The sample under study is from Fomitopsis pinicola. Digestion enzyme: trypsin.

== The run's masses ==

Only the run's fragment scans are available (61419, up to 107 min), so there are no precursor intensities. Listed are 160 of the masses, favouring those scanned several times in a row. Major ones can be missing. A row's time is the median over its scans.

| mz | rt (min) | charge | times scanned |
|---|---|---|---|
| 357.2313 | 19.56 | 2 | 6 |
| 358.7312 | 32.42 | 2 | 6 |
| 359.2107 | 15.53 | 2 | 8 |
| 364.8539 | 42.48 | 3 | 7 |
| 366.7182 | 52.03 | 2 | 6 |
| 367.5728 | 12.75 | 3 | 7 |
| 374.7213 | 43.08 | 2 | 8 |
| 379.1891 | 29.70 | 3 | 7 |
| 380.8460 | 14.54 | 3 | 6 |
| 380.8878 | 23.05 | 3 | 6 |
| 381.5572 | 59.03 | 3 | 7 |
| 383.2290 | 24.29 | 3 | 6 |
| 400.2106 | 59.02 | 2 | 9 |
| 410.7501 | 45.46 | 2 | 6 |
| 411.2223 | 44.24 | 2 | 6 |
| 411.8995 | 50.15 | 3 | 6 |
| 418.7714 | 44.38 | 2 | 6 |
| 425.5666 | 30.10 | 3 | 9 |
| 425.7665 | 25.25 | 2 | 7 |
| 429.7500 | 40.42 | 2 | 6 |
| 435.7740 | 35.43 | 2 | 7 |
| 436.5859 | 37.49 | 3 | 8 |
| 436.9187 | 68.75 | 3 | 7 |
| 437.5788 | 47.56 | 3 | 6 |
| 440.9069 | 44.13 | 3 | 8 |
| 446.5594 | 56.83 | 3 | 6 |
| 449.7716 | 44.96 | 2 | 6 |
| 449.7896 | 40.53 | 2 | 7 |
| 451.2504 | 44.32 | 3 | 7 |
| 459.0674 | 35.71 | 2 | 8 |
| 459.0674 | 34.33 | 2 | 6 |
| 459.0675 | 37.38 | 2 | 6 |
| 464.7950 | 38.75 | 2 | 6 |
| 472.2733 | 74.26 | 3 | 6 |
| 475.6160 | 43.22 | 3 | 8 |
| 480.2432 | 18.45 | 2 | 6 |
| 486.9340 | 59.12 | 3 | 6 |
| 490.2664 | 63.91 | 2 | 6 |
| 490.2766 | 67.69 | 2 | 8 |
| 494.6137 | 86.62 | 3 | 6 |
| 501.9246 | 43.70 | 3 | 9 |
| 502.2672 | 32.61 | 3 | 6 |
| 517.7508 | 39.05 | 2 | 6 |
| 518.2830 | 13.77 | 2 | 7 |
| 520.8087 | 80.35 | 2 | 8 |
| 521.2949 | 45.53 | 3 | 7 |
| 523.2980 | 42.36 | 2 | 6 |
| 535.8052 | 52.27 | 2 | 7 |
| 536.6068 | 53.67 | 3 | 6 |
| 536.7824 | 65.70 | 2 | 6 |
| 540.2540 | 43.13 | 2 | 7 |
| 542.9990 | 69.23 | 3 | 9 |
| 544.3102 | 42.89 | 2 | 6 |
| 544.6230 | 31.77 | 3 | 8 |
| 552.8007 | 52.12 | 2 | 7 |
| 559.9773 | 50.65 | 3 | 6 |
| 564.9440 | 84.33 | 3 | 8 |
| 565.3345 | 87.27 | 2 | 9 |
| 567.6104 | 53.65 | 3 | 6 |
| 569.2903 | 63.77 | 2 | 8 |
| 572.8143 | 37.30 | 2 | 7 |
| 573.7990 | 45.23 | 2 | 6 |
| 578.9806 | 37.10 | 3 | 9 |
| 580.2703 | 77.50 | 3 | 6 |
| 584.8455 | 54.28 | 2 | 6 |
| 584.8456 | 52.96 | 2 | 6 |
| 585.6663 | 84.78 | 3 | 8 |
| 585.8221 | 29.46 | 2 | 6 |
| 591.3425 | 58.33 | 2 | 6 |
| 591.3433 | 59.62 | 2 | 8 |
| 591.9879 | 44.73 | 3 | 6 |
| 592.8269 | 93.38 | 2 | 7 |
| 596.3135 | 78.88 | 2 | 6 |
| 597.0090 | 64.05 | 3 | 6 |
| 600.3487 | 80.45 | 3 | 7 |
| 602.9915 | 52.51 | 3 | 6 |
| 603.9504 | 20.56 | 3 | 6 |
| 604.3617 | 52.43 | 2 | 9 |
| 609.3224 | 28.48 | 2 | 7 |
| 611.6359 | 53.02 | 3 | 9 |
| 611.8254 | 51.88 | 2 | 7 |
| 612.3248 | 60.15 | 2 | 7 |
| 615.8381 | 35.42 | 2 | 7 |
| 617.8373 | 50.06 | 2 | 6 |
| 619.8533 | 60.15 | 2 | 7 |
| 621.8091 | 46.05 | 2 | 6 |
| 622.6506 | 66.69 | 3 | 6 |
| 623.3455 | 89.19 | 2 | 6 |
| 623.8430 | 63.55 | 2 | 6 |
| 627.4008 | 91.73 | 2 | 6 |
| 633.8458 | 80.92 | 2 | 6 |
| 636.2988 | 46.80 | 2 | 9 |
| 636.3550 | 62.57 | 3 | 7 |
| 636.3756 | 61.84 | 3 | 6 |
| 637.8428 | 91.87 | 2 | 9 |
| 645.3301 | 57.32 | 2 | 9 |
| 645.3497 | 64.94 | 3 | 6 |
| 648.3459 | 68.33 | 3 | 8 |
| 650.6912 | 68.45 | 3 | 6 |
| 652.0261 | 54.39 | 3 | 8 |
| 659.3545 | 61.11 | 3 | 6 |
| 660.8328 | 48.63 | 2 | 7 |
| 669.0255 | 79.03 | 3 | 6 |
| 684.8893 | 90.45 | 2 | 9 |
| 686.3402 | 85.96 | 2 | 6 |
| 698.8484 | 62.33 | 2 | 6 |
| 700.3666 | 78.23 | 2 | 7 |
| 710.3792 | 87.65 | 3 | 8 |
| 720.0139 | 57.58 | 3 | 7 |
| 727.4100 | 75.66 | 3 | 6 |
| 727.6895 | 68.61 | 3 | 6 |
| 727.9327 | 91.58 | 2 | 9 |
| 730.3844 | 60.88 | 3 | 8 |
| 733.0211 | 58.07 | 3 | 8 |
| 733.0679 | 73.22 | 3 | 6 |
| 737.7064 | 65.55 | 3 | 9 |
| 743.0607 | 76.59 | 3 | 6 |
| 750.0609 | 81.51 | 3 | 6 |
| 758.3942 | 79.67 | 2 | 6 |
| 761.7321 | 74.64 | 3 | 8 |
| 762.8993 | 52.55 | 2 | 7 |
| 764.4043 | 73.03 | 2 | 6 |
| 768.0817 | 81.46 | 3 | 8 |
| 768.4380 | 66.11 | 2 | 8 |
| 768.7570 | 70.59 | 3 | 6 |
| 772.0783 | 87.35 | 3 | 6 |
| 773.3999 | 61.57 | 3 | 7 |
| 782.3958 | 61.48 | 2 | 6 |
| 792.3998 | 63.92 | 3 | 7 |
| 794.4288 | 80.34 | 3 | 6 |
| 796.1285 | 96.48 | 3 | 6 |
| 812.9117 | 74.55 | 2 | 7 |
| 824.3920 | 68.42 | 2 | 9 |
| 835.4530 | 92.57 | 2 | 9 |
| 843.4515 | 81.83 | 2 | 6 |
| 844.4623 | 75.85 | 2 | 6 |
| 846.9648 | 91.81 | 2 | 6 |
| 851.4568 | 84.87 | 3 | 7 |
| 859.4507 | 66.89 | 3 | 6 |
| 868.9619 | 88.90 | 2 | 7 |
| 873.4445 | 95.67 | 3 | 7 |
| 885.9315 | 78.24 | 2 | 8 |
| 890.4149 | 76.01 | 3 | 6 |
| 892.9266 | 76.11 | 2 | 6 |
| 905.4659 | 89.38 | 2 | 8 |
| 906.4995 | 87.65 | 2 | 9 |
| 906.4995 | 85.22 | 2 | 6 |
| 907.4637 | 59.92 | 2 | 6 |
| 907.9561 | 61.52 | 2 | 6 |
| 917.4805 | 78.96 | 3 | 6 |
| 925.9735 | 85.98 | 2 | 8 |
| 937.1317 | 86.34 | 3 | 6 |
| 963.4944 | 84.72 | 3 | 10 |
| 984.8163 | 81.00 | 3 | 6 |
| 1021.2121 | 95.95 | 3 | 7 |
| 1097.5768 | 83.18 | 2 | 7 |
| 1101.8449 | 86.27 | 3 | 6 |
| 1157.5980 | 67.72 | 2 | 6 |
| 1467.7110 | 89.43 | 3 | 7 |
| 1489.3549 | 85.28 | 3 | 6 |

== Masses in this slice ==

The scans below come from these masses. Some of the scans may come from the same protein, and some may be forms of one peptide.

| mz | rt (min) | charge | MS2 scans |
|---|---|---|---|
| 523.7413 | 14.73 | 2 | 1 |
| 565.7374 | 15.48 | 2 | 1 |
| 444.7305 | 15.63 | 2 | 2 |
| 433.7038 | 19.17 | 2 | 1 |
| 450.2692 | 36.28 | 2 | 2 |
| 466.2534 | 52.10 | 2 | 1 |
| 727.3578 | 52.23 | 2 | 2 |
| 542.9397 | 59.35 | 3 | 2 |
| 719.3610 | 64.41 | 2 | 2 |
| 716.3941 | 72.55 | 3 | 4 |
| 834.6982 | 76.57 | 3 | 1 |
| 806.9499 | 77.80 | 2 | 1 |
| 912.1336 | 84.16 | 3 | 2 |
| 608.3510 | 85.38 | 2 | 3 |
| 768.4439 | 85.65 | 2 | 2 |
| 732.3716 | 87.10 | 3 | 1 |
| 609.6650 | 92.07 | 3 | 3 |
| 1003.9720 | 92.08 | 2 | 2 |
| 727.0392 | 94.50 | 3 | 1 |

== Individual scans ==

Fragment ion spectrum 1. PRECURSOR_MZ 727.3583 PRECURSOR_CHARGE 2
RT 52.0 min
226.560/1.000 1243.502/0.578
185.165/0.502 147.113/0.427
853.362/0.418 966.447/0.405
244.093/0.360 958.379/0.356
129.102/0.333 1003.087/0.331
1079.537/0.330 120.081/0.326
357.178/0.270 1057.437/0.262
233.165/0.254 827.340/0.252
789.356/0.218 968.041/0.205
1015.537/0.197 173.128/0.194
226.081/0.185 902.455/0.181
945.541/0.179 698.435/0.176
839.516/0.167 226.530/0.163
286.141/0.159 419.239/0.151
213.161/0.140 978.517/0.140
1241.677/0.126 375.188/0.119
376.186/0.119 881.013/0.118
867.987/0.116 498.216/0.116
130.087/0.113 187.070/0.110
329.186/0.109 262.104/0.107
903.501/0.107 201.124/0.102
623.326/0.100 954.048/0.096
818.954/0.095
Possible identities:
1. SSSILIDDSM(+15.99)IEK (prob. 0.90)
Source protein: Proteasome subunit alpha type (FOMPIDRAFT_1025584, S8F268, Fomitopsis schrenkii)
Fragment ions: 147.113 = y1; 853.362 = y7; 966.447 = y8; 1079.537 = y9; 262.104 = b3; 375.188 = b4; 129.102 = y1-18; 130.087 = y1-17; 902.455 = y8-64; 1015.537 = y9-64; 244.093 = b3-18; 357.178 = b4-18

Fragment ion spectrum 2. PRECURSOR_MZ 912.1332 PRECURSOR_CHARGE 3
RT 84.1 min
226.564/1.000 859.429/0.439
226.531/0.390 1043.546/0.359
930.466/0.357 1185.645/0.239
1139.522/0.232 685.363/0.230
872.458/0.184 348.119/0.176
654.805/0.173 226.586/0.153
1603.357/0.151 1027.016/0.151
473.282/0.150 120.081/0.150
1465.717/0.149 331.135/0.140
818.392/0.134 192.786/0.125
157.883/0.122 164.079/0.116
Possible identities:
1. EYYKNPAC(+57.02)IPALASIIASSPDQAVR (prob. 0.90)
Source protein: Importin N-terminal domain-containing protein (FOMPIDRAFT_154393, S8FSV2, Fomitopsis schrenkii)
Fragment ions: 473.282 = y4; 685.363 = y6; 859.429 = y8; 930.466 = y9; 1043.546 = y10; 1139.522 = b9

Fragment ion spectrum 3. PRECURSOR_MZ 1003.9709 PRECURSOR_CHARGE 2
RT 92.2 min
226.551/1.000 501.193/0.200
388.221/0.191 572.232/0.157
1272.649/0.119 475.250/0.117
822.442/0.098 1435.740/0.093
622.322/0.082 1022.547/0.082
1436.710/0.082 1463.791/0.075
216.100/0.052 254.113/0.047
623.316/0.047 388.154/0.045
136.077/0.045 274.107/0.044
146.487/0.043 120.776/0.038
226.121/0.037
Possible identities:
1. (+42.01)-ASADGGAYSYSLTVFSPSGK (prob. 0.90)
Source protein: Proteasome subunit alpha type (FOMPIDRAFT_1025584, S8F268, Fomitopsis schrenkii)
Fragment ions: 388.221 = y4; 475.250 = y5; 622.322 = y6; 822.442 = y8; 1022.547 = y10; 1272.649 = y12; 501.193 = b6; 572.232 = b7; 254.113 = b3-18; 136.077 = Y immonium

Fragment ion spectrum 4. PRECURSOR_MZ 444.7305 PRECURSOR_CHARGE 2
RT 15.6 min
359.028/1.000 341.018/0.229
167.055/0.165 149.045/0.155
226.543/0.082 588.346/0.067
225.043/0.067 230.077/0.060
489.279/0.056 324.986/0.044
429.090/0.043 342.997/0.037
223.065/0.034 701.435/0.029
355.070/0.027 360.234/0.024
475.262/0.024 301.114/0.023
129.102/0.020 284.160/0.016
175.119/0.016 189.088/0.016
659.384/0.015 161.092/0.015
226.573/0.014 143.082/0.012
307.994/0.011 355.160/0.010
Possible identities:
1. DNAVGAVSR (prob. 0.90)
Source protein: Importin N-terminal domain-containing protein (FOMPIDRAFT_154393, S8FSV2, Fomitopsis schrenkii)
Fragment ions: 175.119 = y1; 489.279 = y5; 588.346 = y6; 659.384 = y7; 230.077 = b2; 301.114 = b3

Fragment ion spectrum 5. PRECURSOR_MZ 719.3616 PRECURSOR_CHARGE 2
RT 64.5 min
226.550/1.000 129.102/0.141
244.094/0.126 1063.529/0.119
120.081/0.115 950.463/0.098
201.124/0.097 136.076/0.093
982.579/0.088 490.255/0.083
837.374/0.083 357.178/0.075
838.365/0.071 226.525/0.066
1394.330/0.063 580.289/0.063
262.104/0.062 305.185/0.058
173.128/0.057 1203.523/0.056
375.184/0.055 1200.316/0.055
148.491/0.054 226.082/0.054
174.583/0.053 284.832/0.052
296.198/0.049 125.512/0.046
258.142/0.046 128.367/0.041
Relative to scan 1, this peptide measures about 15.99 Da lighter. Shared peaks include scan 1's b3 and b4. Moved by the same mass: that scan's y7 to 837.374, y8 to 950.463, y9 to 1063.529.
Possible identities:
1. SSSILIDDSMIEK (prob. 0.90)
Source protein: Proteasome subunit alpha type (FOMPIDRAFT_1025584, S8F268, Fomitopsis schrenkii)
Fragment ions: 837.374 = y7; 950.463 = y8; 1063.529 = y9; 262.104 = b3; 375.184 = b4; 129.102 = y1-18; 258.142 = y2-18; 580.289 = y10-17^2; 244.094 = b3-18; 357.178 = b4-18

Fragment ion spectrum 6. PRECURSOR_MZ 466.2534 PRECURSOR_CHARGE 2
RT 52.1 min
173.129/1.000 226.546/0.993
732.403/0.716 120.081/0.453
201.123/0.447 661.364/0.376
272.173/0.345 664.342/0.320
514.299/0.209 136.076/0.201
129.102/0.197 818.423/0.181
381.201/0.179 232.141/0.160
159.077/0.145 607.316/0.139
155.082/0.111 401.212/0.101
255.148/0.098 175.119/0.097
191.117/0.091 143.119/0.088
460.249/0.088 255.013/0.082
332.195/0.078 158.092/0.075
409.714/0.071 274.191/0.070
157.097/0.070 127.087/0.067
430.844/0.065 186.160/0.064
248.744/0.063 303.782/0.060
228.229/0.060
Possible identities:
1. IGPGFLDGR (prob. 0.99)
Source protein: Importin N-terminal domain-containing protein (FOMPIDRAFT_154393, S8FSV2, Fomitopsis schrenkii)
Fragment ions: 175.119 = y1; 232.141 = y2; 460.249 = y4; 607.316 = y5; 664.342 = y6; 381.201 = y7^2; 818.423 = y8; 409.714 = y8^2; 158.092 = y1-17; 143.119 = a2; 120.081 = F immonium
Another precursor seems to contribute: SLAFIEPR (2+, m/z 466.76): 201.123 = b2; 272.173 = y2; 401.212 = y3; 514.299 = y4; 661.364 = y5; 732.403 = y6

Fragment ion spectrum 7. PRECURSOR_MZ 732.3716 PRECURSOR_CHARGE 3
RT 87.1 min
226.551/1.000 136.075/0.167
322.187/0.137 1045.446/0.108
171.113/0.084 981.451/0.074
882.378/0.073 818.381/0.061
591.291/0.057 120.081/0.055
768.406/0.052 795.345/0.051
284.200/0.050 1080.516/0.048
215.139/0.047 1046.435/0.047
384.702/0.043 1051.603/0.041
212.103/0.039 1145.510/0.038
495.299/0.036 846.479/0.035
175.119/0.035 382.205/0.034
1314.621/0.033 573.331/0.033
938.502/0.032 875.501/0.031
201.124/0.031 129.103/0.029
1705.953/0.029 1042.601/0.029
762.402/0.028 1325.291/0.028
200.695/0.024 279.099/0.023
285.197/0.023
Possible identities:
1. VAIIC(+57.02)PNIGIVYSGM(+15.99)GPDFR (prob. 0.99)
Source protein: Proteasome subunit alpha type (FOMPIDRAFT_1025584, S8F268, Fomitopsis schrenkii)
Fragment ions: 175.119 = y1; 322.187 = y2; 591.291 = y5; 795.345 = y7; 882.378 = y8; 1045.446 = y9; 1314.621 = y12; 171.113 = b2; 284.200 = b3; 768.406 = b7; 938.502 = b9; 1051.603 = b10; 818.381 = y8-64; 1080.516 = y10-64; 120.081 = F immonium; 136.075 = Y immonium

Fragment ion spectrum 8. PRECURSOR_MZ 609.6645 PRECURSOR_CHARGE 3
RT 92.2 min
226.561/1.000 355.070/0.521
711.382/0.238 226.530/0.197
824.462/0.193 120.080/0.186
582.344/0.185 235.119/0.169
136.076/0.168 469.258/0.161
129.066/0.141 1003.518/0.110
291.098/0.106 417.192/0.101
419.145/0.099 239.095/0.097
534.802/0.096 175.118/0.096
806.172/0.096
Possible identities:
1. GAVTPHTEPLLELFFR (prob. 0.90)
Source protein: Importin N-terminal domain-containing protein (FOMPIDRAFT_154393, S8FSV2, Fomitopsis schrenkii)
Fragment ions: 175.118 = y1; 469.258 = y3; 582.344 = y4; 711.382 = y5; 824.462 = y6; 129.066 = b2; 1003.518 = b10; 120.080 = F immonium

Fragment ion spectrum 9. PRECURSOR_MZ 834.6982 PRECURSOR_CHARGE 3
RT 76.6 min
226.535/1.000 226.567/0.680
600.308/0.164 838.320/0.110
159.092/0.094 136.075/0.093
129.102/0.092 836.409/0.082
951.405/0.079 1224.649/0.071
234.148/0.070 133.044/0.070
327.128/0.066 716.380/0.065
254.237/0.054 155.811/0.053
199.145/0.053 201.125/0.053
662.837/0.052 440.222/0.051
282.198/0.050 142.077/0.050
Possible identities:
1. KASC(+57.02)VAVSC(+57.02)LC(+57.02)EWLDEEC(+57.02)ASK (prob. 0.60)
Source protein: Importin N-terminal domain-containing protein (FOMPIDRAFT_154393, S8FSV2, Fomitopsis schrenkii), if the peptide is right
Fragment ions: 234.148 = y2; 838.320 = y7; 951.405 = y8; 716.380 = b7; 129.102 = y1-18; 133.044 = C(cam) immonium; 159.092 = W immonium

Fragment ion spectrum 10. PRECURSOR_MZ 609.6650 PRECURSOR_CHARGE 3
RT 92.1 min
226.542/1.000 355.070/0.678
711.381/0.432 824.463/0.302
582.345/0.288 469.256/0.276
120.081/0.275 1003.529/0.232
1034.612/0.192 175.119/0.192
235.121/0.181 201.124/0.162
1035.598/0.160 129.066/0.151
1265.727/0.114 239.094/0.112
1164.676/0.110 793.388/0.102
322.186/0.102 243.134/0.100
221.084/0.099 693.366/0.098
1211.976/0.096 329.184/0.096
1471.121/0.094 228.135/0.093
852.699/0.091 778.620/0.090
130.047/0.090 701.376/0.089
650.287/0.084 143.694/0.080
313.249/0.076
The same precursor as scan 8 and at about the same time. The peaks in common include that scan's b2, b10, y1, y3, y4, y5 and y6.
Possible identities:
1. GAVTPHTEPLLELFFR (prob. 0.99)
Source protein: Importin N-terminal domain-containing protein (FOMPIDRAFT_154393, S8FSV2, Fomitopsis schrenkii)
Fragment ions: 175.119 = y1; 322.186 = y2; 469.256 = y3; 582.345 = y4; 711.381 = y5; 824.463 = y6; 1034.612 = y8; 701.376 = y11^2; 129.066 = b2; 228.135 = b3; 329.184 = b4; 793.388 = b8; 1003.529 = b10; 693.366 = y5-18; 201.124 = internal-VT; 235.121 = internal-PH; 243.134 = internal-LE; 120.081 = F immonium

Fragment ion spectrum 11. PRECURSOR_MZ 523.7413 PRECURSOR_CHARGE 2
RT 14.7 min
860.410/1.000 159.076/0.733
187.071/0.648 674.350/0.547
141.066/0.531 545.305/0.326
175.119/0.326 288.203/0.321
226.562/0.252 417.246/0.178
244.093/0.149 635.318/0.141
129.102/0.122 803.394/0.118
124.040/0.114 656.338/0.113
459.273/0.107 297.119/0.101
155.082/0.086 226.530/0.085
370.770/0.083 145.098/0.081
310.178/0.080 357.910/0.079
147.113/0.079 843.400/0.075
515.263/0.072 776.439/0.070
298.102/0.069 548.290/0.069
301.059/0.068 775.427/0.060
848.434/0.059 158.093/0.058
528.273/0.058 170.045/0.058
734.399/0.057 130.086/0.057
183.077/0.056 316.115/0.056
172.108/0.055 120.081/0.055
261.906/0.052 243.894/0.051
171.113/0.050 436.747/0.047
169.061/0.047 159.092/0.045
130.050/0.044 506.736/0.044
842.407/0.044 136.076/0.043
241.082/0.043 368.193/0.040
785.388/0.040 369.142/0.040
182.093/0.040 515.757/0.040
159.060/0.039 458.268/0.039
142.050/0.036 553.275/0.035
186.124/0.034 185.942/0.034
Possible identities:
1. GEGEEQELR (prob. 0.99)
Source protein: Importin N-terminal domain-containing protein (FOMPIDRAFT_154393, S8FSV2, Fomitopsis schrenkii)
Fragment ions: 175.119 = y1; 288.203 = y2; 417.246 = y3; 545.305 = y4; 674.350 = y5; 803.394 = y6; 860.410 = y7; 187.071 = b2; 244.093 = b3; 158.093 = y1-17; 528.273 = y4-17; 656.338 = y5-18; 842.407 = y7-18; 169.061 = b2-18; 159.076 = a2; 298.102 = internal-EGE-18; 316.115 = internal-EGE

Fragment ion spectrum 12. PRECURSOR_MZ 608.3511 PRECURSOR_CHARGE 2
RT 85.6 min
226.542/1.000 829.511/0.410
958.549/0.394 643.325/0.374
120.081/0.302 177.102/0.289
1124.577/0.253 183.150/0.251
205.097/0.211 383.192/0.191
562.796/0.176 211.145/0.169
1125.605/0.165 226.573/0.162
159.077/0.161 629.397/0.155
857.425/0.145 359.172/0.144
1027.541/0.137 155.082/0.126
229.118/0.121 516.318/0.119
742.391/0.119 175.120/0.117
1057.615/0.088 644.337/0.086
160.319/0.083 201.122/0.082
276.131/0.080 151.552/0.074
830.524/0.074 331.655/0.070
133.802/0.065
Possible identities:
1. SAVESLLEIVR (prob. 0.99)
Source protein: Importin N-terminal domain-containing protein (FOMPIDRAFT_154393, S8FSV2, Fomitopsis schrenkii)
Fragment ions: 175.120 = y1; 516.318 = y4; 629.397 = y5; 829.511 = y7; 958.549 = y8; 1057.615 = y9; 159.077 = b2
Another precursor seems to contribute: GFATIPLPGIDVPFHSR (3+, m/z 608.67): 205.097 = b2; 276.131 = b3; 643.325 = y5; 857.425 = y7; 1124.577 = y10

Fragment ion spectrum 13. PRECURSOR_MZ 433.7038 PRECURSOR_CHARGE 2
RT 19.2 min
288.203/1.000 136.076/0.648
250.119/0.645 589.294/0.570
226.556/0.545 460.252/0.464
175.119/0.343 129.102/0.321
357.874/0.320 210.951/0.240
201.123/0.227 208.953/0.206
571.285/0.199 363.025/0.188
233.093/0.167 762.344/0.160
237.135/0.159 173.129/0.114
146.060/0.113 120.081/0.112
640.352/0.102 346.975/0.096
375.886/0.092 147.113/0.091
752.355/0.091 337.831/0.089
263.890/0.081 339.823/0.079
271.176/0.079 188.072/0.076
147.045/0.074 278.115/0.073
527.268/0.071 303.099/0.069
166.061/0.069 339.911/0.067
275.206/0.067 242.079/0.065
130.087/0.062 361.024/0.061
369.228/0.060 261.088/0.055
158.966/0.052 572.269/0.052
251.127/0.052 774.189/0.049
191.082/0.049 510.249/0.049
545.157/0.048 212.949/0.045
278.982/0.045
Possible identities:
1. NYEGDLR (prob. 0.99)
Source protein: Importin N-terminal domain-containing protein (FOMPIDRAFT_154393, S8FSV2, Fomitopsis schrenkii)
Fragment ions: 175.119 = y1; 288.203 = y2; 460.252 = y4; 589.294 = y5; 752.355 = y6; 278.115 = b2; 271.176 = y2-17; 571.285 = y5-18; 572.269 = y5-17; 261.088 = b2-17; 250.119 = a2; 136.076 = Y immonium

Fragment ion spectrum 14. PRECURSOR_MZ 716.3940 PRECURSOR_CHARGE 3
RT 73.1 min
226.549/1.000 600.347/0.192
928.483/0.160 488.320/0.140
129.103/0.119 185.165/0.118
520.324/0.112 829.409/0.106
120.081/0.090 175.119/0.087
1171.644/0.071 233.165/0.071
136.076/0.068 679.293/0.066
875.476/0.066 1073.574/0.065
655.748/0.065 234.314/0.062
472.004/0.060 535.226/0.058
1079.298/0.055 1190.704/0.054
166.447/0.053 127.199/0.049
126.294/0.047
Possible identities:
1. HAVLVPTIM(+15.99)QLVNDPVTQR (prob. 0.90)
Source protein: Importin N-terminal domain-containing protein (FOMPIDRAFT_154393, S8FSV2, Fomitopsis schrenkii)
Fragment ions: 175.119 = y1; 600.347 = y5; 829.409 = y7; 928.483 = y8; 520.324 = b5

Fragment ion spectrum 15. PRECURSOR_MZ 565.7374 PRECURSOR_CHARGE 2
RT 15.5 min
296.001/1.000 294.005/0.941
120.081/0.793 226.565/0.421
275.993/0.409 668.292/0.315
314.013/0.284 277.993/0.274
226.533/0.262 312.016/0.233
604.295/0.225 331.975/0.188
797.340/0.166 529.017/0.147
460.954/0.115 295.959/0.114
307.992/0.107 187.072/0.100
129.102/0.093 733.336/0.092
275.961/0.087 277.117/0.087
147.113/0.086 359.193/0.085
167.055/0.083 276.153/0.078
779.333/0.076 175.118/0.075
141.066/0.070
Possible identities:
1. EGFEGSM(+15.99)TEK (prob. 0.99)
Source protein: Proteasome subunit alpha type (FOMPIDRAFT_1025584, S8F268, Fomitopsis schrenkii)
Fragment ions: 147.113 = y1; 276.153 = y2; 668.292 = y6; 797.340 = y7; 187.072 = b2; 129.102 = y1-18; 359.193 = y3-18; 604.295 = y6-64; 733.336 = y7-64; 120.081 = F immonium

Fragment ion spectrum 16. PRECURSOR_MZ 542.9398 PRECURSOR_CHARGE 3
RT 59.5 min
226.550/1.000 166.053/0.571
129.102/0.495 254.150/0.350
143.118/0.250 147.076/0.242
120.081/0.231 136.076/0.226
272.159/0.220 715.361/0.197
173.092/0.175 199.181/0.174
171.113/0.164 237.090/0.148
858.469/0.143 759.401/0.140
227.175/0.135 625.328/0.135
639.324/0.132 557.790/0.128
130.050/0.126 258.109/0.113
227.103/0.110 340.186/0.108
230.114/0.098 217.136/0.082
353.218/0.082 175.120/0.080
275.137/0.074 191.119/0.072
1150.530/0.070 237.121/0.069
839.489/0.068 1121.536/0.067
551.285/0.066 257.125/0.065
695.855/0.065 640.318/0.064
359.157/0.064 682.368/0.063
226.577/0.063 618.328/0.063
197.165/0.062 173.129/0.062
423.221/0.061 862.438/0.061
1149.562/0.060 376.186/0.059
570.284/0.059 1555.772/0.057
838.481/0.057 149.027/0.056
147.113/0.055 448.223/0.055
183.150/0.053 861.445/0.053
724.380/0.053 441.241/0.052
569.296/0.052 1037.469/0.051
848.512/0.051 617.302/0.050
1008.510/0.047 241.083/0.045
Possible identities:
1. KLTEEEIRDYLAM(+15.99) (prob. 0.90)
Source protein: Proteasome subunit alpha type (FOMPIDRAFT_1025584, S8F268, Fomitopsis schrenkii)
Fragment ions: 166.053 = y1; 237.090 = y2; 557.790 = b9^2; 639.324 = b10^2; 173.092 = y2-64; 136.076 = Y immonium

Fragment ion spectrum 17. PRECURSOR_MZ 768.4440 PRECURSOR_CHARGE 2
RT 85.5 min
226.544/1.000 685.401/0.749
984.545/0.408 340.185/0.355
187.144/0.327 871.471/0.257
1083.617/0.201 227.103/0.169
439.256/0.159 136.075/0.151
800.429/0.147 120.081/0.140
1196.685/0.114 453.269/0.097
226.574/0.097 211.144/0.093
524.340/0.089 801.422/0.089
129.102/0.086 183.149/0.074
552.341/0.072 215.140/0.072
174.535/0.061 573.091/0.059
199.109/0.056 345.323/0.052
Possible identities:
1. LPELVLADPSNLVR (prob. 0.99)
Source protein: Importin N-terminal domain-containing protein (FOMPIDRAFT_154393, S8FSV2, Fomitopsis schrenkii)
Fragment ions: 685.401 = y6; 800.429 = y7; 871.471 = y8; 984.545 = y9; 1083.617 = y10; 1196.685 = y11; 211.144 = b2; 340.185 = b3; 453.269 = b4; 552.341 = b5; 183.149 = a2; 199.109 = internal-PE-28; 227.103 = internal-PE; 439.256 = internal-PELV

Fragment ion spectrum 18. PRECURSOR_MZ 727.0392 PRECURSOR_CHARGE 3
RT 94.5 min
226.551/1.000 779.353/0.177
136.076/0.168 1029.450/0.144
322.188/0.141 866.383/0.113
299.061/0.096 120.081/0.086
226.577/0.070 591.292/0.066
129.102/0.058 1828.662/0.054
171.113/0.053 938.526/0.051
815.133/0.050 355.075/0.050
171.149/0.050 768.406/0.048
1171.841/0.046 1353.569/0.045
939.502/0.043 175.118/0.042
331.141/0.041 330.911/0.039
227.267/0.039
Compared with scan 7, this peptide measures about 16.00 Da lighter. Shared peaks include scan 7's b2, b7, y1, y2 and y5. Shifted by that mass: that scan's y7 to 779.353, y8 to 866.383, y9 to 1029.450.
Possible identities:
1. VAIIC(+57.02)PNIGIVYSGMGPDFR (prob. 0.90)
Source protein: Proteasome subunit alpha type (FOMPIDRAFT_1025584, S8F268, Fomitopsis schrenkii)
Fragment ions: 175.118 = y1; 322.188 = y2; 591.292 = y5; 779.353 = y7; 866.383 = y8; 1029.450 = y9; 171.113 = b2; 768.406 = b7; 120.081 = F immonium; 136.076 = Y immonium

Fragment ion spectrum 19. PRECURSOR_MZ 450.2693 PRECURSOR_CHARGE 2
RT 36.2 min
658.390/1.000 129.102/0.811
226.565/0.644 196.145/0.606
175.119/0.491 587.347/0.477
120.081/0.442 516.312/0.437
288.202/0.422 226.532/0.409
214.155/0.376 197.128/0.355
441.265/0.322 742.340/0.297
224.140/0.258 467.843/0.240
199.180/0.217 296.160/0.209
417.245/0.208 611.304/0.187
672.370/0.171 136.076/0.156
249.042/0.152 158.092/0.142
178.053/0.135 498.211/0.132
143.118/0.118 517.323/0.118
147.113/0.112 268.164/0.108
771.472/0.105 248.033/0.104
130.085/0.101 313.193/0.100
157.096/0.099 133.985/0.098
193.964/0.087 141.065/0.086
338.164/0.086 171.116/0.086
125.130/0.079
Possible identities:
1. QLAAVELR (prob. 0.99)
Source protein: Importin N-terminal domain-containing protein (FOMPIDRAFT_154393, S8FSV2, Fomitopsis schrenkii)
Fragment ions: 175.119 = y1; 288.202 = y2; 417.245 = y3; 516.312 = y4; 587.347 = y5; 658.390 = y6; 771.472 = y7; 313.193 = b3; 158.092 = y1-17; 224.140 = b2-18; 296.160 = b3-17; 214.155 = a2; 441.265 = precursor-18^2

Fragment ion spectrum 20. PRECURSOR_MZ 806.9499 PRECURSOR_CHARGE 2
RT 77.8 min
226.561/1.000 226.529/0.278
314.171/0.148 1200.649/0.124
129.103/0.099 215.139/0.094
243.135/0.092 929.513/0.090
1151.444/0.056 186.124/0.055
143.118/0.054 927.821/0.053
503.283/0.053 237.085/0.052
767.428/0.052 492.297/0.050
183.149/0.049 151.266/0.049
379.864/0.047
Possible identities:
1. LEAVGTIANQILDQK (prob. 0.90)
Source protein: Importin N-terminal domain-containing protein (FOMPIDRAFT_154393, S8FSV2, Fomitopsis schrenkii)
Fragment ions: 503.283 = y4; 929.513 = y8; 1200.649 = y11; 243.135 = b2; 314.171 = b3; 129.103 = y1-18; 215.139 = a2

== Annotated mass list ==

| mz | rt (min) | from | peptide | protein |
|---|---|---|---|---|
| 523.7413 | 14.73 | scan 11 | GEGEEQELR | Importin N-terminal domain-containing protein (S8FSV2) |
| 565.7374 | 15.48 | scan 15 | EGFEGSM(+15.99)TEK | Proteasome subunit alpha type (S8F268) |
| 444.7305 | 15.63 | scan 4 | DNAVGAVSR | Importin N-terminal domain-containing protein (S8FSV2) |
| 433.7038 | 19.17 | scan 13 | NYEGDLR | Importin N-terminal domain-containing protein (S8FSV2) |
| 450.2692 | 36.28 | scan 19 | QLAAVELR | Importin N-terminal domain-containing protein (S8FSV2) |
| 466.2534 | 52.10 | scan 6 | IGPGFLDGR | Importin N-terminal domain-containing protein (S8FSV2) |
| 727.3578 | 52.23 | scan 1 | SSSILIDDSM(+15.99)IEK | Proteasome subunit alpha type (S8F268) |
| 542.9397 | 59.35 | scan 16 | KLTEEEIRDYLAM(+15.99) | Proteasome subunit alpha type (S8F268) |
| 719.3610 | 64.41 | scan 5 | SSSILIDDSMIEK | Proteasome subunit alpha type (S8F268) |
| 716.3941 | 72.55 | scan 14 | HAVLVPTIM(+15.99)QLVNDPVTQR | Importin N-terminal domain-containing protein (S8FSV2) |
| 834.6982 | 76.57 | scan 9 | KASC(+57.02)VAVSC(+57.02)LC(+57.02)EWLDEEC(+57.02)ASK (uncertain) | Importin N-terminal domain-containing protein (S8FSV2), if the peptide is right |
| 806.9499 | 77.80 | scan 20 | LEAVGTIANQILDQK | Importin N-terminal domain-containing protein (S8FSV2) |
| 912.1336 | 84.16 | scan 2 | EYYKNPAC(+57.02)IPALASIIASSPDQAVR | Importin N-terminal domain-containing protein (S8FSV2) |
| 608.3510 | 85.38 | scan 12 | SAVESLLEIVR | Importin N-terminal domain-containing protein (S8FSV2) |
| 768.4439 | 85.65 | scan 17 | LPELVLADPSNLVR | Importin N-terminal domain-containing protein (S8FSV2) |
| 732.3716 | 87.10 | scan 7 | VAIIC(+57.02)PNIGIVYSGM(+15.99)GPDFR | Proteasome subunit alpha type (S8F268) |
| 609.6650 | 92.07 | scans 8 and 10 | GAVTPHTEPLLELFFR | Importin N-terminal domain-containing protein (S8FSV2) |
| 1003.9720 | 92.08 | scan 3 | (+42.01)-ASADGGAYSYSLTVFSPSGK | Proteasome subunit alpha type (S8F268) |
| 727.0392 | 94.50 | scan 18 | VAIIC(+57.02)PNIGIVYSGMGPDFR | Proteasome subunit alpha type (S8F268) |

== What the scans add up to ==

- Scans 1, 3, 5, 7, 15, 16 and 18: 5 peptides of Proteasome subunit alpha type (FOMPIDRAFT_1025584, S8F268, Fomitopsis schrenkii). These scans cover residues 2-21, 55-87, 201-210 and 242-254 of its 254 residues.
- Scans 2, 4, 6, 8, 10, 11, 12, 13, 14, 17, 19 and 20: 11 peptides of Importin N-terminal domain-containing protein (FOMPIDRAFT_154393, S8FSV2, Fomitopsis schrenkii). These scans cover residues 34-66, 92-105, 271-277, 428-446, 523-531, 714-724, 787-810, 895-910 and 968-976 of its 1083 residues. Scan 9 may belong here too.